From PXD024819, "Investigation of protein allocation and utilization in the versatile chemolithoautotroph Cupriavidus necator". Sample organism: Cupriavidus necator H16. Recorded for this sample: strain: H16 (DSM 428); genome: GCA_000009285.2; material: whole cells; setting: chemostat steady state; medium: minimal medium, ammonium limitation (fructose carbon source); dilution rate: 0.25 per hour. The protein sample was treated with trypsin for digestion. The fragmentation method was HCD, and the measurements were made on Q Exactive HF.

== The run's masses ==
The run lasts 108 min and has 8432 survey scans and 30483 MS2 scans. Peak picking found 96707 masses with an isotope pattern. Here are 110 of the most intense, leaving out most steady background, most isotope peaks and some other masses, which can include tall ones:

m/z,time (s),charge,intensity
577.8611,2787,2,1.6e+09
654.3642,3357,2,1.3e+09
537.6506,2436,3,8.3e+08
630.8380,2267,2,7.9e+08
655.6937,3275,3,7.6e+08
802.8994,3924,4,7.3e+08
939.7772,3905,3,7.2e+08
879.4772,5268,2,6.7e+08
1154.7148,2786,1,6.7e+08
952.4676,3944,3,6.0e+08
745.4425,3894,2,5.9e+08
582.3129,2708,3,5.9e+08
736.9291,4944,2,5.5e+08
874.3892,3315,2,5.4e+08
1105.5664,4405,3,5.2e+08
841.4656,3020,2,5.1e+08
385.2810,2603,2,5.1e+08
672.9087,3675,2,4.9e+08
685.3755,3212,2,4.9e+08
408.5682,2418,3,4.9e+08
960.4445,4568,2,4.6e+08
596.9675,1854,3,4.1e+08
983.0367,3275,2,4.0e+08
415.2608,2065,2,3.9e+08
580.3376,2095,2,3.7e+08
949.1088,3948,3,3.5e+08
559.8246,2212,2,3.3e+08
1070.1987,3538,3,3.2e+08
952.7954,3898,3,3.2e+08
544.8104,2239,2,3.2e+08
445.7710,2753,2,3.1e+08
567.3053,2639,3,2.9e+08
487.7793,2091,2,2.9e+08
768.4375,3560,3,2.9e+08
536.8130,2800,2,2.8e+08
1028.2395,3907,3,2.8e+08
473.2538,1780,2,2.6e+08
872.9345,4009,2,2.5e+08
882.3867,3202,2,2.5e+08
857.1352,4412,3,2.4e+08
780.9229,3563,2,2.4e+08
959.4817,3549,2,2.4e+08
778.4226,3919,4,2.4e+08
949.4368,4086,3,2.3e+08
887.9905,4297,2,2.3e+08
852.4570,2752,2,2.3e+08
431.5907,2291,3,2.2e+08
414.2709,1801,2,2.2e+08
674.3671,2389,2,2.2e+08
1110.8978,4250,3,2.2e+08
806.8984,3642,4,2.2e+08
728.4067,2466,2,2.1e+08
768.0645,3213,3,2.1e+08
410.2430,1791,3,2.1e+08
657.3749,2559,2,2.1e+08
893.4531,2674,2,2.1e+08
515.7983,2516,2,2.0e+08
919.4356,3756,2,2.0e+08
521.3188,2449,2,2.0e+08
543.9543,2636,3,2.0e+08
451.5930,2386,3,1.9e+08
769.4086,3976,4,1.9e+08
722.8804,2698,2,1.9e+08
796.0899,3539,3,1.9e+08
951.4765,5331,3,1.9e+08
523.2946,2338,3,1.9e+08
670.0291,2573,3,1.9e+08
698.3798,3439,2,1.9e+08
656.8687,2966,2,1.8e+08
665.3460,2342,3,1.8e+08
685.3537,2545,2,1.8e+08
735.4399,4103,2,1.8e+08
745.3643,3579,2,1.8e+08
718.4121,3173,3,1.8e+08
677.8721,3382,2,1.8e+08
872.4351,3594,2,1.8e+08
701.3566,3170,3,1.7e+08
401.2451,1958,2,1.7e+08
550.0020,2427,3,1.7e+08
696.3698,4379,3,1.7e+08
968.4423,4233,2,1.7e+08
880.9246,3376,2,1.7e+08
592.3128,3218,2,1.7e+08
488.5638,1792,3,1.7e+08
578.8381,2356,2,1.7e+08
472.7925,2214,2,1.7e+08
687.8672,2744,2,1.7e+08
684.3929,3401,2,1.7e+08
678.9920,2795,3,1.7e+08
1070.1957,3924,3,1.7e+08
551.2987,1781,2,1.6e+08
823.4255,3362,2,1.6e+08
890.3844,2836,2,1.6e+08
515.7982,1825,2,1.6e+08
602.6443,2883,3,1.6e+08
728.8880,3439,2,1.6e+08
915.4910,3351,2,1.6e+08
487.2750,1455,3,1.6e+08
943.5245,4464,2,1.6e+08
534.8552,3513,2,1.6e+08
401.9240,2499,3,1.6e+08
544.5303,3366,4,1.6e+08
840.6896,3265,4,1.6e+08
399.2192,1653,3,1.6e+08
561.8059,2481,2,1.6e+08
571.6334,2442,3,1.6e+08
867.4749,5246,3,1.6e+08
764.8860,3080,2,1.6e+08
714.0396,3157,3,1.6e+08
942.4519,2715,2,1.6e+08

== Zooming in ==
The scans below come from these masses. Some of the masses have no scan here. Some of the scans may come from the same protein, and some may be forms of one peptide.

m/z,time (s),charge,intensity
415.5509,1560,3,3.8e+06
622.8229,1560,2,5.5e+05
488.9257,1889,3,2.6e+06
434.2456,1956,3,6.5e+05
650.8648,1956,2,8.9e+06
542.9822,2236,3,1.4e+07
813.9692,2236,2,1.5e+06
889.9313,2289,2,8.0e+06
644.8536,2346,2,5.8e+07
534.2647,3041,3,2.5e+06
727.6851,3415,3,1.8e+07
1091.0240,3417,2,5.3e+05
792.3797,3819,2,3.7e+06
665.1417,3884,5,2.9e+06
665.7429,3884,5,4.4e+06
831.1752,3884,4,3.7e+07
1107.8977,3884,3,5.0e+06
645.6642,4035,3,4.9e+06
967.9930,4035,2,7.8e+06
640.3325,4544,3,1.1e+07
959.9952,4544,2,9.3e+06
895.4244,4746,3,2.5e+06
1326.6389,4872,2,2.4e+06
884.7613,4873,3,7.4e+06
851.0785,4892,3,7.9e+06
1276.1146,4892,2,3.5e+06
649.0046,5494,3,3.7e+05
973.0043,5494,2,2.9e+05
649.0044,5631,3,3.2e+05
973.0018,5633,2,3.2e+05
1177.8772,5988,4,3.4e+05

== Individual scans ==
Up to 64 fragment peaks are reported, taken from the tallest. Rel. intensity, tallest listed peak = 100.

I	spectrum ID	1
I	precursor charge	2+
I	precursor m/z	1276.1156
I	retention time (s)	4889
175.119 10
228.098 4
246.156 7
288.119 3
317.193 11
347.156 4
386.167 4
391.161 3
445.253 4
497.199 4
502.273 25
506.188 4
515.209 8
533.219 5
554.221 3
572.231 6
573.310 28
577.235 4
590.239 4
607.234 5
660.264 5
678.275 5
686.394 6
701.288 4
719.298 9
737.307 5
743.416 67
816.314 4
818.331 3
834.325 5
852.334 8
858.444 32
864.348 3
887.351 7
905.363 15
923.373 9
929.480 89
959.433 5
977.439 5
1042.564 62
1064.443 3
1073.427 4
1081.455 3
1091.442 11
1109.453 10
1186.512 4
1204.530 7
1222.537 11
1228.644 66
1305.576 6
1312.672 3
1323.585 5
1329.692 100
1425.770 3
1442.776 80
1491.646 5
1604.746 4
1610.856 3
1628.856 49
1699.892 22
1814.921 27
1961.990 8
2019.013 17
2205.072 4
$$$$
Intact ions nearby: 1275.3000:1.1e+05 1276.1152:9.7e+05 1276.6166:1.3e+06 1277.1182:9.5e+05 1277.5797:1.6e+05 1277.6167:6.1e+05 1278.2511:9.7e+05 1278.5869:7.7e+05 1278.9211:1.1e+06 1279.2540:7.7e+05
Fragment matches: 175.119 y(1) | 228.098 b(3)-H2O | 246.156 y(2) | 288.119 int. TGE | 317.193 y(3) | 347.156 b(4) | 386.167 b(5)-H2O | 391.161 int. GEGF | 445.253 y(4) | 502.273 y(5) | 515.209 b(6)-H2O | 533.219 b(6) | 572.231 b(7)-H2O | 573.310 y(6) | 590.239 b(7) | 686.394 y(7) | 719.298 b(8)-H2O | 737.307 b(8) | 743.416 y(8) | 834.325 b(9)-H2O | 852.334 b(9) | 858.444 y(9) | 905.363 b(10)-H2O | 923.373 b(10) | 929.480 y(10) | 1042.564 y(11) | 1081.455 a(11) | 1091.442 b(11)-H2O | 1109.453 b(11) | 1204.530 b(12)-H2O | 1222.537 b(12) | 1228.644 y(12) | 1305.576 b(13)-H2O | 1312.672 y(13)-NH3 | 1323.585 b(13) | 1329.692 y(13) | 1442.776 y(14) | 1491.646 b(14)-H2O | 1604.746 b(15)-H2O | 1610.856 y(15)-H2O | 1628.856 y(15) | 1699.892 y(16) | 1814.921 y(17) | 1961.990 y(18) | 2019.013 y(19) | 2205.072 y(21)
Suggested sequence: SSATGEGFDAWLTWIADGLAGQAAR
Conf.: 99%
Lower-ranked matches: none in contention
Source protein: Hydrogenase maturation factor HypB (hypB2, Q7WXM8)

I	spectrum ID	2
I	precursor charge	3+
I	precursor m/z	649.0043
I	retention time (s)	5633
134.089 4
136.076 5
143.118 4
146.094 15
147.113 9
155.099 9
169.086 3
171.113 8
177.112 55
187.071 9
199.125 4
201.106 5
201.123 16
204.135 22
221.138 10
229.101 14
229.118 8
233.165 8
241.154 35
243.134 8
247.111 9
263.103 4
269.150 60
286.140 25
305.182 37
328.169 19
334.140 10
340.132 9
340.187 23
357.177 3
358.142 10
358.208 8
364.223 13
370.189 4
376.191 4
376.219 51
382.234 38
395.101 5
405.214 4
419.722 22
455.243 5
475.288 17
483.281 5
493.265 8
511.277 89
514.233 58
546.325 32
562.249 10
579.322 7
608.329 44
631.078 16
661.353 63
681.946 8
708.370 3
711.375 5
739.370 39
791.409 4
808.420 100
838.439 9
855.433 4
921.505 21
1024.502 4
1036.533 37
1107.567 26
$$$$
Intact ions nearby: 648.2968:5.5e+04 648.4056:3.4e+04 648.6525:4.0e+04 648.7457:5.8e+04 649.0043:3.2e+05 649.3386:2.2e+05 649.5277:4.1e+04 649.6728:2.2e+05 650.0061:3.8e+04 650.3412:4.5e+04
Fragment matches: 143.118 int. VA-CO | 147.113 y(1) | 171.113 int. VA | 187.071 int. AD | 201.106 int. PM-CO | 201.123 int. DL-CO | 204.135 y(2) | 229.101 int. PM | 229.118 int. DL | 241.154 a(2) | 243.134 int. LE | 263.103 int. FD | 269.150 b(2) | 286.140 int. VAD | 305.182 y(3) | 328.169 int. PMV | 334.140 int. FDA | 340.132 int. EPM-H2O | 340.187 int. LEP | 357.177 int. DAVA | 358.142 int. EPM | 358.208 y(4)-H2O | 364.223 b(3)-H2O | 376.219 y(4) | 382.234 b(3) | 475.288 y(5) | 483.281 a(4) | 493.265 b(4)-H2O | 511.277 b(4) | 514.233 int. PMVAD | 546.325 y(6) | 608.329 b(5) | 661.353 y(7) | 711.375 a(6) | 739.370 b(6) | 808.420 y(8) | 838.439 b(7) | 921.505 y(9) | 1024.502 b(9) | 1036.533 y(10) | 1107.567 y(11)
Suggested sequence: (+26)-ELLEPMVADLFDAVATGK
Conf.: 90%
Lower-ranked matches: none in contention
Source protein: Quinone oxidoreductase (H16_A0933, Q0KD42)

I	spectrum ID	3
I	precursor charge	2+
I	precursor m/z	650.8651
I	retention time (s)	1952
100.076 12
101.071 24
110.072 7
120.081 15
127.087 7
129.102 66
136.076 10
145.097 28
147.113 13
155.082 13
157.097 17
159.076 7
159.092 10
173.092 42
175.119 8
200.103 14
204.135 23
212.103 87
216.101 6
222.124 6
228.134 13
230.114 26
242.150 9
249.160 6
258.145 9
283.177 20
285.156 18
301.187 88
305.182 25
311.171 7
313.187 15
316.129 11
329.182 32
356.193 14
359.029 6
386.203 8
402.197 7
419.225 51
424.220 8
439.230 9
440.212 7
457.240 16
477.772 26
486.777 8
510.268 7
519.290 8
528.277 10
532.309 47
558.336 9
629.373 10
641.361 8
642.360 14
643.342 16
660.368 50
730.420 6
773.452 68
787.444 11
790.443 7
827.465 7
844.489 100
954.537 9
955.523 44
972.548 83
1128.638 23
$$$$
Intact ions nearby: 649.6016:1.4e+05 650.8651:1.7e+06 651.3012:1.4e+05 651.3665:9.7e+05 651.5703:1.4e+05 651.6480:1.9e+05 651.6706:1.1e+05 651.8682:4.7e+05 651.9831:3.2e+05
Fragment matches: 101.071 immonium Q | 129.102 y(1)-H2O | 145.097 a(2) | 147.113 y(1) | 155.082 b(2)-H2O | 157.097 int. GV | 159.076 int. TG | 173.092 b(2) | 200.103 int. QA | 204.135 y(2) | 212.103 b(3)-H2O | 228.134 int. VQ | 230.114 b(3) | 242.150 int. LQ | 258.145 int. TGV | 285.156 int. GVQ | 301.187 a(4) | 305.182 y(3) | 311.171 b(4)-H2O | 313.187 int. QAL | 329.182 b(4) | 356.193 int. QIN | 386.203 int. TGVQ | 402.197 y(4)-NH3 | 419.225 y(4) | 439.230 b(5)-H2O | 440.212 b(5)-NH3 | 457.240 b(5) | 477.772 y(9)-H2O(2+) | 486.777 y(9)(2+) | 510.268 b(6)-H2O | 528.277 b(6) | 532.309 y(5) | 641.361 b(7) | 643.342 y(6)-NH3 | 660.368 y(6) | 773.452 y(7) | 827.465 y(8)-NH3 | 844.489 y(8) | 954.537 y(9)-H2O | 955.523 y(9)-NH3 | 972.548 y(9) | 1128.638 y(11)
Suggested sequence: ATGVQALQINTGK
Conf.: 99%
Lower-ranked matches: none in contention
Source protein: Hydrogenase maturation factor HypB (hypB2, Q7WXM8)
Another precursor seems to contribute: WEYQSAQGNTGTAAQIAR (3+), giving 175.119 y(1) | 316.129 b(2) | 558.336 y(5) | 629.373 y(6) | 730.420 y(7) | 787.444 y(8)

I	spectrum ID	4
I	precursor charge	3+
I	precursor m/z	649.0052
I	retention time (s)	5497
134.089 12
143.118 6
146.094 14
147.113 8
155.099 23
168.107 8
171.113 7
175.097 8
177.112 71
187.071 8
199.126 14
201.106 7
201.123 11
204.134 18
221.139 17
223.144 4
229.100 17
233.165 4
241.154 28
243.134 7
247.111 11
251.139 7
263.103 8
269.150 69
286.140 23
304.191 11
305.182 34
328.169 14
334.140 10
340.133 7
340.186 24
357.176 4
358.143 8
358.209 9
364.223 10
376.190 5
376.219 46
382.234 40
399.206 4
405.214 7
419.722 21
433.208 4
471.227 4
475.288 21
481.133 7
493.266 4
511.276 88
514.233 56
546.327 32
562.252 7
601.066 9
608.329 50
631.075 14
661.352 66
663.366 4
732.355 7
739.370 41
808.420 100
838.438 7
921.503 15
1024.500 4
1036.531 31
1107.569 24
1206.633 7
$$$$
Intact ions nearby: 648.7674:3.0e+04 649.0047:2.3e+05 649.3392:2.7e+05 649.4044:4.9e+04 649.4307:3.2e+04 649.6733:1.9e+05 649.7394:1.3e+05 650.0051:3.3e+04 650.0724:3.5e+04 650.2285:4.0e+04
Same precursor as scan 2, but 2 min earlier. Shared peaks include that scan's y(4), y(5), y(6), y(7), y(8), y(9), y(10) and y(11).
Fragment matches: 143.118 int. VA-CO | 147.113 y(1) | 171.113 int. VA | 187.071 int. AD | 201.106 int. PM-CO | 204.134 y(2) | 229.100 int. PM | 241.154 a(2) | 243.134 int. LE | 251.139 b(2)-H2O | 263.103 int. FD | 269.150 b(2) | 286.140 int. VAD | 305.182 y(3) | 328.169 int. PMV | 334.140 int. FDA | 340.133 int. EPM-H2O | 340.186 int. LEP | 357.176 int. DAVA | 358.143 int. EPM | 358.209 y(4)-H2O | 364.223 b(3)-H2O | 376.190 int. DLF | 376.219 y(4) | 382.234 b(3) | 399.206 int. PMVA | 433.208 int. FDAV | 471.227 int. LEPM | 475.288 y(5) | 493.266 b(4)-H2O | 511.276 b(4) | 514.233 int. PMVAD | 546.327 y(6) | 608.329 b(5) | 661.352 y(7) | 739.370 b(6) | 808.420 y(8) | 838.438 b(7) | 921.503 y(9) | 1024.500 b(9) | 1036.531 y(10) | 1107.569 y(11) | 1206.633 y(12)
Suggested sequence: (+26)-ELLEPMVADLFDAVATGK
Conf.: 90%
Lower-ranked matches: none in contention
Source protein: Quinone oxidoreductase (H16_A0933, Q0KD42)

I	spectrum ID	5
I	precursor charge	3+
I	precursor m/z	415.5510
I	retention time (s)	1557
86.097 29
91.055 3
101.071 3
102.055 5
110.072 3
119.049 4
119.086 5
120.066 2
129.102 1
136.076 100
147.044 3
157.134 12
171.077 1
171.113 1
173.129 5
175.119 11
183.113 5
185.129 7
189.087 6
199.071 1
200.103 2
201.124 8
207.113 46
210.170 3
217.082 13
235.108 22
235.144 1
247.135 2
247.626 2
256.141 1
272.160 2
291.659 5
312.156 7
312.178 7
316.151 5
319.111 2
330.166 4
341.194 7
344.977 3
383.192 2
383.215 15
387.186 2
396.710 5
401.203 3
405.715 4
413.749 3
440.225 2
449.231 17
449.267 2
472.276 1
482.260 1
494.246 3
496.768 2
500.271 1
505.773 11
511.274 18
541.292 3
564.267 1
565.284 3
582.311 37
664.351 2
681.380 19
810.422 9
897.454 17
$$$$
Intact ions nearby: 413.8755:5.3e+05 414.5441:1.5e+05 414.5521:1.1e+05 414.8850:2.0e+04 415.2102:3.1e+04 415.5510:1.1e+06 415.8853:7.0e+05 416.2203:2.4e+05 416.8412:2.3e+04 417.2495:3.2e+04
Fragment matches: 86.097 immonium L/I | 101.071 immonium Q | 102.055 immonium E | 110.072 immonium H | 136.076 immonium Y | 157.134 int. AL-CO | 171.113 int. VA | 173.129 int. LS-CO | 175.119 y(1) | 183.113 int. LS-H2O | 185.129 int. AL | 189.087 int. SE-CO | 199.071 int. SE-H2O | 200.103 int. AQ | 201.124 int. LS | 207.113 a(2) | 217.082 int. SE | 235.108 b(2) | 247.626 y(4)-NH3(2+) | 256.141 y(4)(2+) | 272.160 int. ALS | 291.659 y(5)(2+) | 312.156 int. LSE-H2O | 312.178 y(2) | 316.151 int. SEV | 330.166 int. LSE | 341.194 y(6)(2+) | 383.215 y(3) | 387.186 int. SEVA | 396.710 y(7)-H2O(2+) | 401.203 int. ALSE | 405.715 y(7)(2+) | 440.225 y(8)-H2O(2+) | 449.231 y(8)(2+) | 494.246 y(4)-NH3 | 496.768 y(9)-H2O(2+) | 505.773 y(9)(2+) | 511.274 y(4) | 541.292 y(10)(2+) | 564.267 b(5) | 565.284 y(5)-NH3 | 582.311 y(5) | 664.351 y(6)-NH3 | 681.380 y(6) | 810.422 y(7) | 897.454 y(8)
Suggested sequence: YALSEVAQAHR
Conf.: 99%
Lower-ranked matches: none in contention
Source protein: Quinone oxidoreductase (H16_A0933, Q0KD42)

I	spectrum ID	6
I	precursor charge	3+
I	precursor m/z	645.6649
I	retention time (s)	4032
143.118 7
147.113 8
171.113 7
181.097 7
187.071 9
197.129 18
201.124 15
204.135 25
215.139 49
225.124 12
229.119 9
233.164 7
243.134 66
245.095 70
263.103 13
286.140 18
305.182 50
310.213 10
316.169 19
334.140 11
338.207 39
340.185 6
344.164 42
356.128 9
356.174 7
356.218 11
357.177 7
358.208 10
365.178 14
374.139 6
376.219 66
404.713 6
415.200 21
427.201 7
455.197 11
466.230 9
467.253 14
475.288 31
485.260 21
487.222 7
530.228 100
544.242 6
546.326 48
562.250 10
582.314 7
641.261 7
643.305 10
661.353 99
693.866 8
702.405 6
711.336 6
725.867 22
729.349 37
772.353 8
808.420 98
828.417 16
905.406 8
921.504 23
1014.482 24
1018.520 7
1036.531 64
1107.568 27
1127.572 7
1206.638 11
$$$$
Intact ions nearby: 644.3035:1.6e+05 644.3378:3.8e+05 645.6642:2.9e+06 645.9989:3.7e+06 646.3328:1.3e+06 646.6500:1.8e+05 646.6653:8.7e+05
Compared with scan 2, the neutral mass is about 10.02 Da lighter. Shared peaks include that scan's y(4), y(5), y(6), y(7), y(8), y(9), y(10) and y(11). Shifted by that mass: that scan's b(6) to 729.349, b(7) to 828.417, b(9) to 1014.482.
Fragment matches: 143.118 int. VA-CO | 147.113 y(1) | 171.113 int. VA | 187.071 int. AD | 201.124 int. DL-CO | 204.135 y(2) | 215.139 a(2) | 225.124 b(2)-H2O | 229.119 int. DL | 243.134 b(2) | 245.095 int. PM(ox) | 263.103 int. FD | 286.140 int. VAD | 305.182 y(3) | 334.140 int. FDA | 338.207 b(3)-H2O | 340.185 int. LEP | 344.164 int. PM(ox)V | 356.128 int. EPM(ox)-H2O | 356.218 b(3) | 357.177 int. DAVA | 358.208 y(4)-H2O | 374.139 int. EPM(ox) | 376.219 y(4) | 404.713 y(8)(2+) | 415.200 int. PM(ox)VA | 467.253 b(4)-H2O | 475.288 y(5) | 485.260 b(4) | 487.222 int. LEPM(ox) | 530.228 int. PM(ox)VAD | 546.326 y(6) | 582.314 b(5) | 661.353 y(7) | 693.866 y(14)-CH4SO(2+) | 711.336 b(6)-H2O | 725.867 y(14)(2+) | 729.349 b(6) | 808.420 y(8) | 828.417 b(7) | 921.504 y(9) | 1014.482 b(9) | 1018.520 y(10)-H2O | 1036.531 y(10) | 1107.568 y(11) | 1127.572 b(10) | 1206.638 y(12)
Suggested sequence: ELLEPM(ox)VADLFDAVATGK
Conf.: 99%
Lower-ranked matches: none in contention
Source protein: Quinone oxidoreductase (H16_A0933, Q0KD42)

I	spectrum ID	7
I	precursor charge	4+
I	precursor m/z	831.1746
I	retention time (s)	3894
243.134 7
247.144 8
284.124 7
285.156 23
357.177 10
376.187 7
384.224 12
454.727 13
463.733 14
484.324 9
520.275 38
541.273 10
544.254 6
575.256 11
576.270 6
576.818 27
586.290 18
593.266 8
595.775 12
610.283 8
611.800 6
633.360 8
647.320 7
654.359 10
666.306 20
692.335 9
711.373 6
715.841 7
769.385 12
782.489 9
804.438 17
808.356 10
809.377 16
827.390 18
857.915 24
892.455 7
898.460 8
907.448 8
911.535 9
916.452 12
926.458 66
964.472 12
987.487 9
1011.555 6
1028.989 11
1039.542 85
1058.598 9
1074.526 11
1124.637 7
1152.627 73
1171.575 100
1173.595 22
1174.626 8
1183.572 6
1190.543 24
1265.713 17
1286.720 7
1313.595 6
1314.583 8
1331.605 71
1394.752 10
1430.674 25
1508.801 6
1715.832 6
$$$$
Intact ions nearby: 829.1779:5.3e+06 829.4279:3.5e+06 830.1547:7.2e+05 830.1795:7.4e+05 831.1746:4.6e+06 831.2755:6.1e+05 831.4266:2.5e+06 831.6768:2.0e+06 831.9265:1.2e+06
Fragment matches: 243.134 int. IE | 285.156 int. GNL | 357.177 int. IEN | 376.187 y(7)-H2O(2+) | 384.224 int. VGNL | 454.727 b(8)-H2O(2+) | 463.733 b(8)(2+) | 520.275 b(9)(2+) | 541.273 y(5) | 576.818 b(10)(2+) | 586.290 y(11)(2+) | 633.360 b(11)(2+) | 654.359 y(6) | 666.306 y(12)(2+) | 715.841 y(13)(2+) | 769.385 y(7) | 804.438 b(14)(2+) | 809.377 b(7)-H2O | 827.390 b(7) | 857.915 y(16)(2+) | 898.460 a(8) | 907.448 y(17)(2+) | 916.452 y(8) | 926.458 b(8) | 964.472 y(18)(2+) | 987.487 y(9) | 1028.989 y(19)(2+) | 1039.542 b(9) | 1074.526 y(10) | 1124.637 a(10) | 1152.627 b(10) | 1171.575 y(11) | 1265.713 b(11) | 1313.595 y(12)-H2O | 1314.583 y(12)-NH3 | 1331.605 y(12) | 1394.752 b(12) | 1430.674 y(13) | 1508.801 b(13)
Suggested sequence: LRPEDESVLLIENVGNLVC(cam)PSAFDLGEAHK
Conf.: 99%
Lower-ranked matches: none in contention
Source protein: Hydrogenase maturation factor HypB (hypB2, Q7WXM8)

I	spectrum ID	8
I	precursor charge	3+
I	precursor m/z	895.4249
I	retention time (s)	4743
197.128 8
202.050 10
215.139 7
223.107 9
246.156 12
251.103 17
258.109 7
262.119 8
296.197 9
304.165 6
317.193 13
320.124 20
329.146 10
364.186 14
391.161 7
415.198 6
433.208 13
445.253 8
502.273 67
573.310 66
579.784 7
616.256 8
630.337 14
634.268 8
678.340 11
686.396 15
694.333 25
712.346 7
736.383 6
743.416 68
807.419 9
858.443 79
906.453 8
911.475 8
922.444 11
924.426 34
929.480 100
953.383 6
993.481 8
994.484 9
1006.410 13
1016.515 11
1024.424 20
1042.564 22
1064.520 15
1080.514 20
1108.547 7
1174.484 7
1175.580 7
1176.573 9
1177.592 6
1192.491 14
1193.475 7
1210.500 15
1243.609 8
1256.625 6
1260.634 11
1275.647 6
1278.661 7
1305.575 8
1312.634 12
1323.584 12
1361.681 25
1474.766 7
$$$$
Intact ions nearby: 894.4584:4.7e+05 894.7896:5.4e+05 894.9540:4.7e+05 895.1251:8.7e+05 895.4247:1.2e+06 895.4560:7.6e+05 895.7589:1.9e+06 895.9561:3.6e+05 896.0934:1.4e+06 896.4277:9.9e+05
Relative to scan 1, the neutral mass is about 133.04 Da heavier. The peaks in common include scan 1's y(4), y(5), y(6), y(7), y(8), y(9), y(10) and y(11). Shifted by that mass: that scan's y(12) to 1361.681 (y(13) here).
Fragment matches: 197.128 int. LT-H2O | 215.139 int. LT | 246.156 y(2) | 258.109 b(3)-H2O | 317.193 y(3) | 320.124 int. TW(diox) | 329.146 b(4)-H2O | 391.161 int. GEGF | 415.198 int. LTW(diox)-H2O | 433.208 int. LTW(diox) | 445.253 y(4) | 502.273 y(5) | 573.310 y(6) | 616.256 b(7)-H2O | 634.268 b(7) | 686.396 y(7) | 743.416 y(8) | 858.443 y(9) | 911.475 y(10)-H2O | 929.480 y(10) | 953.383 b(10) | 1006.410 b(11)-H2O | 1024.424 b(11) | 1042.564 y(11) | 1192.491 b(12)-H2O | 1210.500 b(12) | 1243.609 y(12)-NH3 | 1260.634 y(12) | 1305.575 b(13)-H2O | 1323.584 b(13) | 1361.681 y(13) | 1474.766 y(14)
Suggested sequence: TSSATGEGFDAWLTW(diox)IADGLAGQAAR
Conf.: 90%
Lower-ranked matches: none in contention
Source protein: Hydrogenase maturation factor HypB (hypB2, Q7WXM8)

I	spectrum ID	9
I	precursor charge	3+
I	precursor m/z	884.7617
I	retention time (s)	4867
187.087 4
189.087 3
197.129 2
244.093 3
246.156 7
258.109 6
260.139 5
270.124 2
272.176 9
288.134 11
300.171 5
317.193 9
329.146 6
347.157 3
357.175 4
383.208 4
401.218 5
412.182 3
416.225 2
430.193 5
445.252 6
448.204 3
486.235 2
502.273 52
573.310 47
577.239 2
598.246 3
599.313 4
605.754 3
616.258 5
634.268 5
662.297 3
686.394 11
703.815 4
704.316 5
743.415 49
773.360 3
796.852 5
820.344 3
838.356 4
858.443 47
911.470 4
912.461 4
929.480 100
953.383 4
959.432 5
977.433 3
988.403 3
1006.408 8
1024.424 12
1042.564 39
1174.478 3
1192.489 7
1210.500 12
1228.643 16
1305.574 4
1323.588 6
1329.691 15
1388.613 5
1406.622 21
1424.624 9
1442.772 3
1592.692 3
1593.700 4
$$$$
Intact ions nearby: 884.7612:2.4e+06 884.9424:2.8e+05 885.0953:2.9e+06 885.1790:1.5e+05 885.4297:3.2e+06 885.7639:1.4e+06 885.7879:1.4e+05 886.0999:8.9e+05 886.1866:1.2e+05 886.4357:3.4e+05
Relative to scan 8, this peptide measures about 31.99 Da lighter. Recurring here: scan 8's y(4), y(5), y(6), y(7), y(8), y(9), y(10) and y(11). Shifted by that mass: scan 8's y(12) to 1228.643, y(13) to 1329.691, y(14) to 1442.772.
Fragment matches: 189.087 b(2) | 244.093 int. GEG | 246.156 y(2) | 258.109 b(3)-H2O | 260.139 int. TW-CO | 270.124 int. TW-H2O | 272.176 int. WL-CO | 288.134 int. TW | 300.171 int. WL | 317.193 y(3) | 329.146 b(4)-H2O | 347.157 b(4) | 357.175 int. IADG | 383.208 int. WLT-H2O | 401.218 int. WLT | 430.193 b(5)-H2O | 445.252 y(4) | 448.204 b(5) | 486.235 int. DAWL | 502.273 y(5) | 573.310 y(6) | 616.258 b(7)-H2O | 634.268 b(7) | 686.394 y(7) | 743.415 y(8) | 820.344 b(9)-H2O | 838.356 b(9) | 858.443 y(9) | 911.470 y(10)-H2O | 912.461 y(10)-NH3 | 929.480 y(10) | 953.383 b(10) | 1006.408 b(11)-H2O | 1024.424 b(11) | 1042.564 y(11) | 1192.489 b(12)-H2O | 1210.500 b(12) | 1228.643 y(12) | 1305.574 b(13)-H2O | 1323.588 b(13) | 1329.691 y(13) | 1406.622 b(14)-H2O | 1424.624 b(14) | 1442.772 y(14) | 1592.692 b(15)-H2O | 1593.700 b(15)-H2O M+1
Suggested sequence: TSSATGEGFDAWLTWIADGLAGQAAR
Conf.: 99%
Lower-ranked matches: none in contention
Source protein: Hydrogenase maturation factor HypB (hypB2, Q7WXM8)

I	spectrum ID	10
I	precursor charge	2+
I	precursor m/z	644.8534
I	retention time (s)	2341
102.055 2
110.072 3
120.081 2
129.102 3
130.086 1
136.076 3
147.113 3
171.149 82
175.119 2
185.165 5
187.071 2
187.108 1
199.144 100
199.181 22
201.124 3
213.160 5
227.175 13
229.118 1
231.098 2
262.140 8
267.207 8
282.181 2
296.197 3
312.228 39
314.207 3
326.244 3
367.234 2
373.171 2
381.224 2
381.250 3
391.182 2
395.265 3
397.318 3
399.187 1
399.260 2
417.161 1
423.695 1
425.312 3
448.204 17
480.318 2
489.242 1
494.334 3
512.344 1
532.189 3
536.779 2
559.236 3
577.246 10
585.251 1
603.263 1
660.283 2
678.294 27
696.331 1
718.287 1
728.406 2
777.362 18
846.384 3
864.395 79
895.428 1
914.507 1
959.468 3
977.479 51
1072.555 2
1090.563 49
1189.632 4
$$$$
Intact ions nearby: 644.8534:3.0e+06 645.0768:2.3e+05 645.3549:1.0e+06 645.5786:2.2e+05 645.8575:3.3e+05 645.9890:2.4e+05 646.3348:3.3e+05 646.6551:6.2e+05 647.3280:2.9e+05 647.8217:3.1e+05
Fragment matches: 102.055 immonium E | 129.102 y(1)-H2O | 130.086 y(1)-NH3 | 147.113 y(1) | 171.149 a(2) | 185.165 int. VI-CO | 187.071 int. EG | 187.108 int. SV | 199.144 b(2) | 199.181 int. IL-CO | 201.124 int. LS | 213.160 int. VI | 227.175 int. IL | 231.098 int. TE | 262.140 y(2) | 296.197 int. ILS-H2O | 312.228 b(3) | 314.207 int. ILS | 326.244 int. VIL | 373.171 y(3)-H2O | 391.182 y(3) | 397.318 a(4) | 417.161 int. TEGE | 423.695 y(8)-H2O(2+) | 425.312 b(4) | 448.204 y(4) | 489.242 y(9)(2+) | 494.334 b(5)-H2O | 512.344 b(5) | 536.779 y(10)-H2O(2+) | 559.236 y(5)-H2O | 577.246 y(5) | 660.283 y(6)-H2O | 678.294 y(6) | 777.362 y(7) | 846.384 y(8)-H2O | 864.395 y(8) | 959.468 y(9)-H2O | 977.479 y(9) | 1072.555 y(10)-H2O | 1090.563 y(10) | 1189.632 y(11)
Suggested sequence: VVILSVTEGEDK
Conf.: 99%
Lower-ranked matches: none in contention
Source protein: Hydrogenase maturation factor HypB (hypB2, Q7WXM8)

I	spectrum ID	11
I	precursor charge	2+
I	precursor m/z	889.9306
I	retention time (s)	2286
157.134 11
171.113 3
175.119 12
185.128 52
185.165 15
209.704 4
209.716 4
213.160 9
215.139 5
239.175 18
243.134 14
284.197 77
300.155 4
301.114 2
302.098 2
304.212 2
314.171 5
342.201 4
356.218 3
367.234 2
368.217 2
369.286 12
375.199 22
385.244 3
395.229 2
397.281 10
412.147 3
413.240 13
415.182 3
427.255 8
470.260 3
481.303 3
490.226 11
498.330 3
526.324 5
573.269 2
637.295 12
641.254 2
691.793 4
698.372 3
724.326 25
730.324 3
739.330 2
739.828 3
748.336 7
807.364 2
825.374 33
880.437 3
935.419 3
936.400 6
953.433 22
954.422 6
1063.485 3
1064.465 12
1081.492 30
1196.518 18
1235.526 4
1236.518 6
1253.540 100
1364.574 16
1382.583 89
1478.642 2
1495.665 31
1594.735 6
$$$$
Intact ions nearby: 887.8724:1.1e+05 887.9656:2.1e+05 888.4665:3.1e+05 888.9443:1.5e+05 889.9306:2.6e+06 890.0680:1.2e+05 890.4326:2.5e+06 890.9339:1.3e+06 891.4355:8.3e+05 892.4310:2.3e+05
Fragment matches: 157.134 a(2) | 171.113 int. AV | 175.119 y(1) | 185.128 b(2) | 185.165 int. VI-CO | 213.160 int. VI | 215.139 int. IE-CO | 243.134 int. IE | 284.197 b(3) | 300.155 int. IEG | 301.114 int. GDQ | 302.098 int. EGD | 342.201 int. VIE | 369.286 a(4) | 375.199 y(3) | 397.281 b(4) | 413.240 int. AVIE | 415.182 int. IEGD | 490.226 y(4) | 498.330 a(5) | 526.324 b(5) | 637.295 y(5) | 691.793 y(12)(2+) | 698.372 b(7) | 724.326 y(6) | 739.330 y(13)-H2O(2+) | 739.828 y(13)-NH3(2+) | 748.336 y(13)(2+) | 807.364 y(7)-H2O | 825.374 y(7) | 935.419 y(8)-H2O | 936.400 y(8)-NH3 | 953.433 y(8) | 1063.485 y(9)-H2O | 1064.465 y(9)-NH3 | 1081.492 y(9) | 1196.518 y(10) | 1235.526 y(11)-H2O | 1236.518 y(11)-NH3 | 1253.540 y(11) | 1364.574 y(12)-H2O | 1382.583 y(12) | 1478.642 y(13)-NH3 | 1495.665 y(13) | 1594.735 y(14)
Suggested sequence: LAVIEGDQQTSFDAER
Conf.: 99%
Lower-ranked matches: none in contention
Source protein: Hydrogenase maturation factor HypB (hypB2, Q7WXM8)

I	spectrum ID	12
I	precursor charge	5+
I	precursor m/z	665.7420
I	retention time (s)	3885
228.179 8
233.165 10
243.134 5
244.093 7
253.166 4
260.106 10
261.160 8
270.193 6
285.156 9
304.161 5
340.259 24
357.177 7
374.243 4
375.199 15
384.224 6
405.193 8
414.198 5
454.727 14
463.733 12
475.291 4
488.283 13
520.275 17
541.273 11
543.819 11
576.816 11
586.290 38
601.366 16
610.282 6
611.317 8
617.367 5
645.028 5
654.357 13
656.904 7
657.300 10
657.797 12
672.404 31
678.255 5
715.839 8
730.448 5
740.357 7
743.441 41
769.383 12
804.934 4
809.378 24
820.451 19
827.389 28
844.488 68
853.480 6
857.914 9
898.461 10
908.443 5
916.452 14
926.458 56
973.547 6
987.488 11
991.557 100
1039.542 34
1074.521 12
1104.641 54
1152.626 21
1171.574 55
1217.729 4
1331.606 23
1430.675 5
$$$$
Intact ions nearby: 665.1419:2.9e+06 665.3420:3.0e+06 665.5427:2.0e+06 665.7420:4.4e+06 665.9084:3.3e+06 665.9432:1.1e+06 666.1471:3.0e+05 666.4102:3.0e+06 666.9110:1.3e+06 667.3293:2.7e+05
Fragment matches: 243.134 int. IE | 244.093 int. EN | 253.166 b(2)-NH3 | 260.106 int. VC(cam) | 270.193 b(2) | 285.156 int. GNL | 340.259 int. LLI | 357.177 int. IEN | 384.224 int. VGNL | 405.193 b(7)-H2O(2+) | 414.198 b(7)(2+) | 454.727 b(8)-H2O(2+) | 463.733 b(8)(2+) | 520.275 b(9)(2+) | 541.273 y(5) | 576.816 b(10)(2+) | 586.290 y(11)(2+) | 611.317 b(5) | 654.357 y(6) | 657.300 y(12)-H2O(2+) | 657.797 y(12)-NH3(2+) | 715.839 y(13)(2+) | 740.357 b(6) | 769.383 y(7) | 809.378 b(7)-H2O | 827.389 b(7) | 857.914 y(16)(2+) | 898.461 a(8) | 908.443 b(8)-H2O | 916.452 y(8) | 926.458 b(8) | 987.488 y(9) | 1039.542 b(9) | 1074.521 y(10) | 1152.626 b(10) | 1171.574 y(11) | 1331.606 y(12) | 1430.675 y(13)
Suggested sequence: LRPEDESVLLIENVGNLVC(cam)PSAFDLGEAHK via the M+3 peak
Conf.: 70%
Lower-ranked matches: LRPEDESVLLIEN(deam)VGNLVC(cam)PSAFDLGEAHK via the M+2 peak 25%
The extra dalton could be deamidation or an isotope peak.
Source protein: Hydrogenase maturation factor HypB (hypB2, Q7WXM8)

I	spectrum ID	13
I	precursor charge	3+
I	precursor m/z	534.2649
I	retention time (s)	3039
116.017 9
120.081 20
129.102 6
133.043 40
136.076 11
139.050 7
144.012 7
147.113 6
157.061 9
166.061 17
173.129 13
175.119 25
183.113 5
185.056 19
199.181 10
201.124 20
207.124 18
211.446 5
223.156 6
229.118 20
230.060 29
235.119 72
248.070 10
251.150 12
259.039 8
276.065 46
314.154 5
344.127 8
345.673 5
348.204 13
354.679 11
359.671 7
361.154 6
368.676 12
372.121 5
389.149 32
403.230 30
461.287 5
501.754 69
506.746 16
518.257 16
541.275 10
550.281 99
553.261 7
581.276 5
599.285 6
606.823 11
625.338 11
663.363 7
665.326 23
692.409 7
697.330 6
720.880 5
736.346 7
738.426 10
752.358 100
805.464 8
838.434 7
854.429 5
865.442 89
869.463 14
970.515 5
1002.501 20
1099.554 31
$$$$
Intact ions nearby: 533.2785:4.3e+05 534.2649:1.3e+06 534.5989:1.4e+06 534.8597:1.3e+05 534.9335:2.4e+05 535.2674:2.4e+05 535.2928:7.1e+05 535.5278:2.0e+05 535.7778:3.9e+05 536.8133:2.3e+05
Fragment matches: 120.081 immonium F | 133.043 a(1) | 173.129 int. LS-CO | 175.119 y(1) | 183.113 int. LS-H2O | 201.124 int. LS | 207.124 int. PH-CO | 223.156 int. HL-CO | 229.118 int. DL | 235.119 int. PH | 248.070 a(2) | 251.150 int. HL | 276.065 b(2) | 348.204 int. LPH | 359.671 b(6)-H2O(2+) | 361.154 a(3) | 368.676 b(6)(2+) | 389.149 b(3) | 403.230 y(3) | 461.287 int. LLPH | 501.754 y(8)(2+) | 518.257 y(4) | 541.275 y(9)-H2O(2+) | 550.281 y(9)(2+) | 581.276 b(5)-H2O | 599.285 b(5) | 606.823 y(10)(2+) | 663.363 y(11)(2+) | 665.326 y(5) | 697.330 int. PHLSFD | 720.880 y(12)(2+) | 736.346 b(6) | 752.358 y(6) | 865.442 y(7) | 1002.501 y(8) | 1099.554 y(9)
Suggested sequence: C(cam)DLLPHLSFDVER
Conf.: 99%
Lower-ranked matches: none in contention
Source protein: Hydrogenase maturation factor HypB (hypB2, Q7WXM8)

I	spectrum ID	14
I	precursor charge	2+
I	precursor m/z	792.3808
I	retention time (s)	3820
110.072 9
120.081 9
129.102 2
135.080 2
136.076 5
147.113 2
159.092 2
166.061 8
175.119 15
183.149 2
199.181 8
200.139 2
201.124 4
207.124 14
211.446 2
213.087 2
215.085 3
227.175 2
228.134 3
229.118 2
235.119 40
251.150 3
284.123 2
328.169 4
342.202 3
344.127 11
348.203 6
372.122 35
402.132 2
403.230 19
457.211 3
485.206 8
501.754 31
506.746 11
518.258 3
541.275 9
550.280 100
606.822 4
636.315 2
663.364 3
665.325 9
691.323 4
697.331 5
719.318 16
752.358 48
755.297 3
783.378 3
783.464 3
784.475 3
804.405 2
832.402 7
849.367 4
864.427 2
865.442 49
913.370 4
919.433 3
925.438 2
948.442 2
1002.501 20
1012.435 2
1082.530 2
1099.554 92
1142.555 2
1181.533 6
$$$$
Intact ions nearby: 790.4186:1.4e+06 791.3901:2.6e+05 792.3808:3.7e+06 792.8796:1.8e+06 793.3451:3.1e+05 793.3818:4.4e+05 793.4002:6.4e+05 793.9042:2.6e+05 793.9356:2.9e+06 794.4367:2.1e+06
Relative to scan 13, the neutral mass is about 17.03 Da lighter. The peaks in common include that scan's y(6), y(7), y(8), y(8)(2+), y(9), y(9)(2+), y(10)(2+) and y(11)(2+). Moved by the same mass: scan 13's b(3) to 372.122, b(6) to 719.318.
Fragment matches: 110.072 immonium H | 120.081 immonium F | 175.119 y(1) | 199.181 int. LL-CO | 201.124 int. LS | 207.124 int. PH-CO | 227.175 int. LL | 229.118 int. DL | 235.119 int. PH | 251.150 int. HL | 342.202 int. DLL | 344.127 a(3) | 348.203 int. LPH | 372.122 b(3) | 403.230 y(3) | 457.211 a(4) | 485.206 b(4) | 501.754 y(8)(2+) | 518.258 y(4) | 541.275 y(9)-H2O(2+) | 550.280 y(9)(2+) | 606.822 y(10)(2+) | 663.364 y(11)(2+) | 665.325 y(5) | 691.323 a(6) | 697.331 int. PHLSFD | 719.318 b(6) | 752.358 y(6) | 783.378 parent-H2O(2+) | 804.405 a(7) | 832.402 b(7) | 865.442 y(7) | 919.433 b(8) | 1002.501 y(8) | 1082.530 y(9)-NH3 | 1099.554 y(9) | 1181.533 b(10)
Suggested sequence: C(pyrocam)DLLPHLSFDVER
Conf.: 75%
Lower-ranked matches: none in contention
Source protein: Hydrogenase maturation factor HypB (hypB2, Q7WXM8), if the peptide is right

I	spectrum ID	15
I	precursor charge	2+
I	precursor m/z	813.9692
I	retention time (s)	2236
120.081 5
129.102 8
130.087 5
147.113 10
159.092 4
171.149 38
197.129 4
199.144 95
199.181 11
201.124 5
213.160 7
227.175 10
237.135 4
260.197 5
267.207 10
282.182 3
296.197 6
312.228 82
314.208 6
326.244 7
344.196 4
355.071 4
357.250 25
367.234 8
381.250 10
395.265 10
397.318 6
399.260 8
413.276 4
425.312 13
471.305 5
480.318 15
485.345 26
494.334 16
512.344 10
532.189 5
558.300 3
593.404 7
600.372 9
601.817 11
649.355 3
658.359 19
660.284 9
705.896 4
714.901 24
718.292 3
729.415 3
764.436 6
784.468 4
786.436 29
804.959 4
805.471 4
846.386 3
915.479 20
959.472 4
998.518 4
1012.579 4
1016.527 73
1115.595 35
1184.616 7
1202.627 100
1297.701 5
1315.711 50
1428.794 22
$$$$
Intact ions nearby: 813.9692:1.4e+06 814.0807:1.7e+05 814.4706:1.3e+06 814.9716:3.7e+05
Relative to scan 10, this peptide measures about 338.23 Da heavier. Recurring here: scan 10's b(2), b(3), b(4), b(5) and y(1). Moved by the same mass: scan 10's y(2) to 600.372 (y(5) here), y(3) to 729.415 (y(6) here), y(4) to 786.436 (y(7) here), y(5) to 915.479 (y(8) here), y(6) to 1016.527 (y(9) here).
Fragment matches: 129.102 y(1)-H2O | 130.087 y(1)-NH3 | 147.113 y(1) | 171.149 a(2) | 199.144 b(2) | 199.181 int. IL-CO | 201.124 int. LS | 213.160 int. VI | 227.175 int. IL | 260.197 y(2) | 296.197 int. ILS-H2O | 312.228 b(3) | 314.208 int. ILS | 326.244 int. VIL | 357.250 y(3) | 397.318 a(4) | 413.276 int. VILS | 425.312 b(4) | 485.345 y(4) | 494.334 b(5)-H2O | 512.344 b(5) | 558.300 y(10)(2+) | 593.404 b(6)-H2O | 600.372 y(5) | 601.817 y(11)(2+) | 649.355 y(12)-H2O(2+) | 658.359 y(12)(2+) | 705.896 y(13)-H2O(2+) | 714.901 y(13)(2+) | 729.415 y(6) | 764.436 y(14)(2+) | 786.436 y(7) | 804.959 parent-H2O(2+) | 915.479 y(8) | 998.518 y(9)-H2O | 1016.527 y(9) | 1115.595 y(10) | 1184.616 y(11)-H2O | 1202.627 y(11) | 1297.701 y(12)-H2O | 1315.711 y(12) | 1428.794 y(13)
Suggested sequence: VVILSVTEGEDKPLK
Conf.: 99%
Lower-ranked matches: none in contention
Source protein: Hydrogenase maturation factor HypB (hypB2, Q7WXM8)

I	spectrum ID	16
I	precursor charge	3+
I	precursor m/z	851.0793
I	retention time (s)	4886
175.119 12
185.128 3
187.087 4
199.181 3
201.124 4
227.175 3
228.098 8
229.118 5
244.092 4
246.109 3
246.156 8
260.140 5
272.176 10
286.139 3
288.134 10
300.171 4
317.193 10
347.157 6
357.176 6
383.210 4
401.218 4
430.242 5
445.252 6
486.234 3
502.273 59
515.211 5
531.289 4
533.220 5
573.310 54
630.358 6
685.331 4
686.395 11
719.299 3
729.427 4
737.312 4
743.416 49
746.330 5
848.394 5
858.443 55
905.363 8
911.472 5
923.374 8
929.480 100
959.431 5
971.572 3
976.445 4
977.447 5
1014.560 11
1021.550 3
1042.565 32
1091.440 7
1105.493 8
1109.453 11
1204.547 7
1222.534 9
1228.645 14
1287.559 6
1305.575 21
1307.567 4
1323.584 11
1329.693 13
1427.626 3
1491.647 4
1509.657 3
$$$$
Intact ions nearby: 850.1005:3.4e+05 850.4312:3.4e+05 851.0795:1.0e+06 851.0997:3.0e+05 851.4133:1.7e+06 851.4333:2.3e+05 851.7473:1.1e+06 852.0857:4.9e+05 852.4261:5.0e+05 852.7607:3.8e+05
Same neutral mass as scan 1, at another charge and at about the same time. Shared peaks include that scan's y(6), y(7), y(8), y(9), y(10), y(11), y(12) and y(13).
Fragment matches: 175.119 y(1) | 185.128 int. IA | 228.098 b(3)-H2O | 244.092 int. GEG | 246.109 b(3) | 246.156 y(2) | 260.140 int. TW-CO | 272.176 int. WL-CO | 286.139 int. DGL | 288.134 int. TW | 300.171 int. WL | 317.193 y(3) | 347.157 b(4) | 357.176 int. IADG | 383.210 int. WLT-H2O | 401.218 int. WLT | 445.252 y(4) | 486.234 int. DAWL | 502.273 y(5) | 515.211 b(6)-H2O | 533.220 b(6) | 573.310 y(6) | 686.395 y(7) | 719.299 b(8)-H2O | 737.312 b(8) | 743.416 y(8) | 858.443 y(9) | 905.363 b(10)-H2O | 911.472 y(10)-H2O | 923.374 b(10) | 929.480 y(10) | 1042.565 y(11) | 1091.440 b(11)-H2O | 1109.453 b(11) | 1222.534 b(12) | 1228.645 y(12) | 1305.575 b(13)-H2O | 1323.584 b(13) | 1329.693 y(13) | 1491.647 b(14)-H2O | 1509.657 b(14)
Suggested sequence: SSATGEGFDAWLTWIADGLAGQAAR
Conf.: 99%
Lower-ranked matches: none in contention
Source protein: Hydrogenase maturation factor HypB (hypB2, Q7WXM8)

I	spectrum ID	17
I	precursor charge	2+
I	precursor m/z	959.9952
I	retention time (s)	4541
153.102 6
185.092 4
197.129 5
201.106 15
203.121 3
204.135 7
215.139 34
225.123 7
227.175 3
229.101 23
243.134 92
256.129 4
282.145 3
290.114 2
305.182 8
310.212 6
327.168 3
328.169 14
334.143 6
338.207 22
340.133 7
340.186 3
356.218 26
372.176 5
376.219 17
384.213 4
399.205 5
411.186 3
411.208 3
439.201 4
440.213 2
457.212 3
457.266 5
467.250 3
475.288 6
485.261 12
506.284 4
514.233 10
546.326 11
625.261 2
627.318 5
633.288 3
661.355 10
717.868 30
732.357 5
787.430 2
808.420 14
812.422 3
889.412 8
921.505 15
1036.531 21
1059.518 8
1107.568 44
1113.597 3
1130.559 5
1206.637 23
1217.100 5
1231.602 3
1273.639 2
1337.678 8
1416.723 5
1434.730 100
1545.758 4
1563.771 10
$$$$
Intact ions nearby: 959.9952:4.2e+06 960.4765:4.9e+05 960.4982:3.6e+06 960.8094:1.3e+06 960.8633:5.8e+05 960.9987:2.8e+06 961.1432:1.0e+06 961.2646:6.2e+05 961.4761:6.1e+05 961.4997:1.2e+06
Compared with scan 6, this peptide measures about 16.00 Da lighter. Recurring here: that scan's y(5), y(6), y(7), y(8), y(9), y(10), y(11) and y(12). Shifted by that mass, divided by the ion's charge: scan 6's b(7) to 812.422, y(14)(2+) to 717.868.
Fragment matches: 201.106 int. PM-CO | 204.135 y(2) | 215.139 a(2) | 225.123 b(2)-H2O | 227.175 int. LL | 229.101 int. PM | 243.134 b(2) | 305.182 y(3) | 328.169 int. PMV | 338.207 b(3)-H2O | 340.186 int. LEP | 356.218 b(3) | 376.219 y(4) | 399.205 int. PMVA | 457.212 int. EPMV | 457.266 a(4) | 467.250 b(4)-H2O | 475.288 y(5) | 485.261 b(4) | 514.233 int. PMVAD | 546.326 y(6) | 627.318 int. PMVADL | 661.355 y(7) | 717.868 y(14)(2+) | 808.420 y(8) | 812.422 b(7) | 921.505 y(9) | 1036.531 y(10) | 1107.568 y(11) | 1206.637 y(12) | 1337.678 y(13) | 1416.723 y(14)-H2O | 1434.730 y(14) | 1545.758 y(15)-H2O | 1563.771 y(15)
Suggested sequence: ELLEPMVADLFDAVATGK
Conf.: 99%
Lower-ranked matches: none in contention
Source protein: Quinone oxidoreductase (H16_A0933, Q0KD42)

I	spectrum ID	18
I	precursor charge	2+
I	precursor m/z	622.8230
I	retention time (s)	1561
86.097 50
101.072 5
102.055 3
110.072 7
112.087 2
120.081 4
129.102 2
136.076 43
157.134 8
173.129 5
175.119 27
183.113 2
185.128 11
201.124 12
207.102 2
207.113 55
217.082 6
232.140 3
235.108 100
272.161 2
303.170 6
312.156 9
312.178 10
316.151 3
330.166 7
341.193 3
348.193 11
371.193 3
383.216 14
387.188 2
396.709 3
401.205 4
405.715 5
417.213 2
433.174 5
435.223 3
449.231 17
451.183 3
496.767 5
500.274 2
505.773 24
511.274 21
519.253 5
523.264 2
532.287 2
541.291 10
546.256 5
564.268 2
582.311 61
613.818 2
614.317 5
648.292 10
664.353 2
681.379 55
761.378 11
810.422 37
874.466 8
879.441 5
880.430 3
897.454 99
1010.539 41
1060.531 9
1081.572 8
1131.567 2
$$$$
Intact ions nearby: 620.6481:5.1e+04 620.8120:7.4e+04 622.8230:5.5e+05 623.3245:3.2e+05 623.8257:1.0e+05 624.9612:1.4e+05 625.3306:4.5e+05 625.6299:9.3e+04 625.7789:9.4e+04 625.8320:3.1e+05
The same neutral mass as scan 5, at another charge and at about the same time. Shared peaks include scan 5's y(6), y(6)(2+), y(7), y(7)(2+), y(8), y(8)(2+), y(9)(2+) and y(10)(2+).
Fragment matches: 86.097 immonium L/I | 101.072 immonium Q | 102.055 immonium E | 110.072 immonium H | 112.087 immonium R-NH3 | 136.076 immonium Y | 157.134 int. AL-CO | 173.129 int. LS-CO | 175.119 y(1) | 183.113 int. LS-H2O | 185.128 int. AL | 201.124 int. LS | 207.113 a(2) | 217.082 int. SE | 235.108 b(2) | 272.161 int. ALS | 312.156 int. LSE-H2O | 312.178 y(2) | 316.151 int. SEV | 330.166 int. LSE | 341.193 y(6)(2+) | 348.193 b(3) | 383.216 y(3) | 387.188 int. SEVA | 396.709 y(7)-H2O(2+) | 401.205 int. ALSE | 405.715 y(7)(2+) | 417.213 b(4)-H2O | 435.223 b(4) | 449.231 y(8)(2+) | 496.767 y(9)-H2O(2+) | 505.773 y(9)(2+) | 511.274 y(4) | 532.287 y(10)-H2O(2+) | 541.291 y(10)(2+) | 546.256 b(5)-H2O | 564.268 b(5) | 582.311 y(5) | 613.818 parent-H2O(2+) | 664.353 y(6)-NH3 | 681.379 y(6) | 810.422 y(7) | 879.441 y(8)-H2O | 880.430 y(8)-NH3 | 897.454 y(8) | 1010.539 y(9) | 1081.572 y(10)
Suggested sequence: YALSEVAQAHR
Conf.: 99%
Lower-ranked matches: none in contention
Source protein: Quinone oxidoreductase (H16_A0933, Q0KD42)

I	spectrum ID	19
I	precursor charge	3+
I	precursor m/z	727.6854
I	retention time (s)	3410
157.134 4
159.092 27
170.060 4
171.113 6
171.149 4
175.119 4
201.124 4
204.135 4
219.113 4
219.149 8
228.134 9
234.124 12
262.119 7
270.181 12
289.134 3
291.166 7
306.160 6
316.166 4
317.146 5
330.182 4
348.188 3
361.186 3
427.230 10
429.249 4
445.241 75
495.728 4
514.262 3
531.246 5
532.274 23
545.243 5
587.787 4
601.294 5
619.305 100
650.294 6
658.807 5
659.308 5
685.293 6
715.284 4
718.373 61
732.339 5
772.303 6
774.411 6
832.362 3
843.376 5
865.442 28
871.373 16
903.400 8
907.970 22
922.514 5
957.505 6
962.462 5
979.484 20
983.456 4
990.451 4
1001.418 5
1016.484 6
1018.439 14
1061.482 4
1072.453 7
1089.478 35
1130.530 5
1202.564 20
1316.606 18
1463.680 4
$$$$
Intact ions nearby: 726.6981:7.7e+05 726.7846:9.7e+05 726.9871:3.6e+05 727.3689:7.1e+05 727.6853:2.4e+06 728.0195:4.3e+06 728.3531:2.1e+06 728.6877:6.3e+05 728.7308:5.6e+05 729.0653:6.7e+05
Fragment matches: 159.092 immonium W | 204.135 y(2) | 219.113 int. FA | 228.134 int. LN | 234.124 int. NF-CO | 262.119 int. NF | 291.166 y(3) | 306.160 a(2) | 348.188 y(4) | 361.186 int. NFV | 427.230 y(5)-H2O | 445.241 y(5) | 514.262 y(6)-H2O | 532.274 y(6) | 545.243 b(9)(2+) | 601.294 y(7)-H2O | 619.305 y(7) | 650.294 b(11)-NH3(2+) | 658.807 b(11)(2+) | 659.308 b(11)(2+) M+1 | 715.284 b(5) | 718.373 y(8) | 732.339 b(12)(2+) | 772.303 b(6) | 843.376 a(7) | 865.442 y(9) | 871.373 b(7) | 962.462 y(10)-NH3 | 979.484 y(10) | 990.451 a(8) | 1018.439 b(8) | 1061.482 a(9) | 1089.478 b(9) | 1202.564 b(10) | 1316.606 b(11) | 1463.680 b(12)
Suggested sequence: WFDEHGVFALNFVSSPGSGK
Conf.: 99%
Lower-ranked matches: none in contention
Source protein: Hydrogenase maturation factor HypB (hypB2, Q7WXM8)

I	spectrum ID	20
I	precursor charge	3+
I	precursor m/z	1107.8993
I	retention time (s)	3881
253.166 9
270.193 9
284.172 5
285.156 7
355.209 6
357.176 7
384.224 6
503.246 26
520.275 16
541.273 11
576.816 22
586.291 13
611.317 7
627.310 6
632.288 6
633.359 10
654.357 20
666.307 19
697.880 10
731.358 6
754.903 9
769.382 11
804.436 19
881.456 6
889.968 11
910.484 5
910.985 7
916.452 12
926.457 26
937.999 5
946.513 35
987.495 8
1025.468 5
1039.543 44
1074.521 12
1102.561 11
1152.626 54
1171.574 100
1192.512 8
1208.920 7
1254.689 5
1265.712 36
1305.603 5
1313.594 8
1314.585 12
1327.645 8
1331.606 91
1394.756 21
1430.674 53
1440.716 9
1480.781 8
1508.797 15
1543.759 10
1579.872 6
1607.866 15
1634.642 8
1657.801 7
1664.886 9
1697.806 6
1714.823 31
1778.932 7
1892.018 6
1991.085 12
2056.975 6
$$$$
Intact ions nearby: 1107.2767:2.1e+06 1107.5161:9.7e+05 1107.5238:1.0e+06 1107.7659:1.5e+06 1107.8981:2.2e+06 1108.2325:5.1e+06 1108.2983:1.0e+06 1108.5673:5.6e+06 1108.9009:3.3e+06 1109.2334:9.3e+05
The same neutral mass as scan 7, at another charge and at about the same time. The peaks in common include that scan's y(8), y(9), y(10), y(11), y(11)(2+), y(12), y(12)(2+) and y(13).
Fragment matches: 253.166 b(2)-NH3 | 270.193 b(2) | 284.172 y(2) | 285.156 int. GNL | 355.209 y(3) | 357.176 int. IEN | 384.224 int. VGNL | 520.275 b(9)(2+) | 541.273 y(5) | 576.816 b(10)(2+) | 586.291 y(11)(2+) | 611.317 b(5) | 633.359 b(11)(2+) | 654.357 y(6) | 666.307 y(12)(2+) | 697.880 b(12)(2+) | 754.903 b(13)(2+) | 769.382 y(7) | 804.436 b(14)(2+) | 881.456 b(16)-NH3(2+) | 889.968 b(16)(2+) | 916.452 y(8) | 926.457 b(8) | 937.999 b(17)-NH3(2+) | 946.513 b(17)(2+) | 987.495 y(9) | 1039.543 b(9) | 1074.521 y(10) | 1152.626 b(10) | 1171.574 y(11) | 1265.712 b(11) | 1313.594 y(12)-H2O | 1314.585 y(12)-NH3 | 1331.606 y(12) | 1394.756 b(12) | 1430.674 y(13) | 1508.797 b(13) | 1543.759 y(14) | 1579.872 a(14) | 1607.866 b(14) | 1657.801 y(15) | 1664.886 b(15) | 1697.806 y(16)-NH3 | 1714.823 y(16) | 1778.932 b(16) | 1892.018 b(17) | 1991.085 b(18) | 2056.975 y(19)
Suggested sequence: LRPEDESVLLIENVGNLVC(cam)PSAFDLGEAHK
Conf.: 99%
Lower-ranked matches: none in contention
Source protein: Hydrogenase maturation factor HypB (hypB2, Q7WXM8)

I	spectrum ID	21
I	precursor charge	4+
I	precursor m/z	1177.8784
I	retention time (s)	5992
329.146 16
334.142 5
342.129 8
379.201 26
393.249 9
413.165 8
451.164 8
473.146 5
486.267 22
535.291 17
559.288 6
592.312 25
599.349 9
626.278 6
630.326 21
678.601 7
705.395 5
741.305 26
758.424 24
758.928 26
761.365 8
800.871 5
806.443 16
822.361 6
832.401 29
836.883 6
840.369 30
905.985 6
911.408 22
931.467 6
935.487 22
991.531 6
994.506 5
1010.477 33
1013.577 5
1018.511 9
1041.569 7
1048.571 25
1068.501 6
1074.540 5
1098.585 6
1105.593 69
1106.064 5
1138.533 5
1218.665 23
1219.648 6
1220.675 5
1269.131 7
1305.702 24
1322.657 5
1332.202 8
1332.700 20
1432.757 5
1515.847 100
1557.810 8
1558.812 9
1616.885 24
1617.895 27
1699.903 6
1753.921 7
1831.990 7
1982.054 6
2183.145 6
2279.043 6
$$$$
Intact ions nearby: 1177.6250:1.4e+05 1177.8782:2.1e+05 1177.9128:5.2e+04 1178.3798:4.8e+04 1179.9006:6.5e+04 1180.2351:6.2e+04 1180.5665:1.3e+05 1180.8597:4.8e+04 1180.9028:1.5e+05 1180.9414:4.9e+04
Fragment matches: nothing assigned
Suggested sequence: not identified

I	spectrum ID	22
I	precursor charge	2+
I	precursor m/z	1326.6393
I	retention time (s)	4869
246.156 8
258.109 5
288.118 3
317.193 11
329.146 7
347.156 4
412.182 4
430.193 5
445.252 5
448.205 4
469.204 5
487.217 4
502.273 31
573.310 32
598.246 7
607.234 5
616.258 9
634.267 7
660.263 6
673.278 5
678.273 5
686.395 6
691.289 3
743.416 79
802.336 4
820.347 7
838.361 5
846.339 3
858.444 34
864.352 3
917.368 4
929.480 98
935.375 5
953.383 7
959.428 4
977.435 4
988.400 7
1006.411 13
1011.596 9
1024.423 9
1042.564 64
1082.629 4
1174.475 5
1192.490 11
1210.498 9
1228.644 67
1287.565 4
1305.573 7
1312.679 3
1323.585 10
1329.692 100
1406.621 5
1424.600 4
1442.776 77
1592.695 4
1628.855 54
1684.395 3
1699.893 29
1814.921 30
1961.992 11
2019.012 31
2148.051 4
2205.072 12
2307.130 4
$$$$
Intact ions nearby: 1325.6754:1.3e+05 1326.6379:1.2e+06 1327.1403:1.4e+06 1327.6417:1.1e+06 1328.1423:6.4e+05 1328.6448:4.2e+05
Same neutral mass as scan 9, at another charge and at about the same time. The peaks in common include that scan's y(7), y(8), y(9), y(10), y(11), y(12), y(13) and y(14).
Fragment matches: 246.156 y(2) | 258.109 b(3)-H2O | 288.118 int. TGE | 317.193 y(3) | 329.146 b(4)-H2O | 347.156 b(4) | 430.193 b(5)-H2O | 445.252 y(4) | 448.205 b(5) | 487.217 b(6)-H2O | 502.273 y(5) | 573.310 y(6) | 616.258 b(7)-H2O | 634.267 b(7) | 673.278 b(8)-H2O | 686.395 y(7) | 691.289 b(8) | 743.416 y(8) | 820.347 b(9)-H2O | 838.361 b(9) | 858.444 y(9) | 929.480 y(10) | 935.375 b(10)-H2O | 953.383 b(10) | 1006.411 b(11)-H2O | 1024.423 b(11) | 1042.564 y(11) | 1192.490 b(12)-H2O | 1210.498 b(12) | 1228.644 y(12) | 1305.573 b(13)-H2O | 1323.585 b(13) | 1329.692 y(13) | 1406.621 b(14)-H2O | 1442.776 y(14) | 1592.695 b(15)-H2O | 1628.855 y(15) | 1699.893 y(16) | 1814.921 y(17) | 1961.992 y(18) | 2019.012 y(19) | 2148.051 y(20) | 2205.072 y(21)
Suggested sequence: TSSATGEGFDAWLTWIADGLAGQAAR
Conf.: 99%
Lower-ranked matches: none in contention
Source protein: Hydrogenase maturation factor HypB (hypB2, Q7WXM8)

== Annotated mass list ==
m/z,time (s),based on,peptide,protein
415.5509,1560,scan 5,YALSEVAQAHR,Quinone oxidoreductase (Q0KD42)
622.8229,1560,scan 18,YALSEVAQAHR,Quinone oxidoreductase (Q0KD42)
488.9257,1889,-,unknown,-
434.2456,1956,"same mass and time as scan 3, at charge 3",ATGVQALQINTGK,hypB2
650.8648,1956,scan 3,ATGVQALQINTGK,hypB2
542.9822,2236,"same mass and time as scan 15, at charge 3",VVILSVTEGEDKPLK,hypB2
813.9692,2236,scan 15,VVILSVTEGEDKPLK,hypB2
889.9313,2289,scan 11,LAVIEGDQQTSFDAER,hypB2
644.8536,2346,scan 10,VVILSVTEGEDK,hypB2
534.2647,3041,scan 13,C(cam)DLLPHLSFDVER,hypB2
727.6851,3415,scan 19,WFDEHGVFALNFVSSPGSGK,hypB2
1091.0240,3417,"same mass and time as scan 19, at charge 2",WFDEHGVFALNFVSSPGSGK,hypB2
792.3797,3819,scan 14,C(pyrocam)DLLPHLSFDVER (uncertain),"hypB2, if the peptide is right"
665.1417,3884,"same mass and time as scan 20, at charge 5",LRPEDESVLLIENVGNLVC(cam)PSAFDLGEAHK,hypB2
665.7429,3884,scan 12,LRPEDESVLLIENVGNLVC(cam)PSAFDLGEAHK via the M+3 peak (uncertain),hypB2
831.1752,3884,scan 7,LRPEDESVLLIENVGNLVC(cam)PSAFDLGEAHK,hypB2
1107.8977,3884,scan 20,LRPEDESVLLIENVGNLVC(cam)PSAFDLGEAHK,hypB2
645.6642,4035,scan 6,ELLEPM(ox)VADLFDAVATGK,Quinone oxidoreductase (Q0KD42)
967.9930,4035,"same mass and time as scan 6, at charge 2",ELLEPM(ox)VADLFDAVATGK,Quinone oxidoreductase (Q0KD42)
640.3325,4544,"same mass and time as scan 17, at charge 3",ELLEPMVADLFDAVATGK,Quinone oxidoreductase (Q0KD42)
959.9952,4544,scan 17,ELLEPMVADLFDAVATGK,Quinone oxidoreductase (Q0KD42)
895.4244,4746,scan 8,TSSATGEGFDAWLTW(diox)IADGLAGQAAR,hypB2
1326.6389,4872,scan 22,TSSATGEGFDAWLTWIADGLAGQAAR,hypB2
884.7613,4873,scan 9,TSSATGEGFDAWLTWIADGLAGQAAR,hypB2
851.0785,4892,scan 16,SSATGEGFDAWLTWIADGLAGQAAR,hypB2
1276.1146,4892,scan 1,SSATGEGFDAWLTWIADGLAGQAAR,hypB2
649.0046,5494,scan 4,(+26)-ELLEPMVADLFDAVATGK,Quinone oxidoreductase (Q0KD42)
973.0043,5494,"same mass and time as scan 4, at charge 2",(+26)-ELLEPMVADLFDAVATGK,Quinone oxidoreductase (Q0KD42)
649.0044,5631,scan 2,(+26)-ELLEPMVADLFDAVATGK,Quinone oxidoreductase (Q0KD42)
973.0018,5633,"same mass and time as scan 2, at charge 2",(+26)-ELLEPMVADLFDAVATGK,Quinone oxidoreductase (Q0KD42)
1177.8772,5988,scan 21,unknown,-

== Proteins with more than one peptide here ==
- Scans 1, 3, 7, 8, 9, 10, 11, 12, 13, 15, 16, 19, 20 and 22: 9 peptides of Hydrogenase maturation factor HypB (hypB2, Q7WXM8). These scans cover residues 100-119, 136-151, 154-166, 182-226, 242-254 and 271-296 of its 320 residues. Scan 14 may belong here too.
- Scans 2, 4, 5, 6, 17 and 18: 2 peptides of Quinone oxidoreductase (H16_A0933, Q0KD42). These scans cover residues 273-290 and 299-309 of its 325 residues.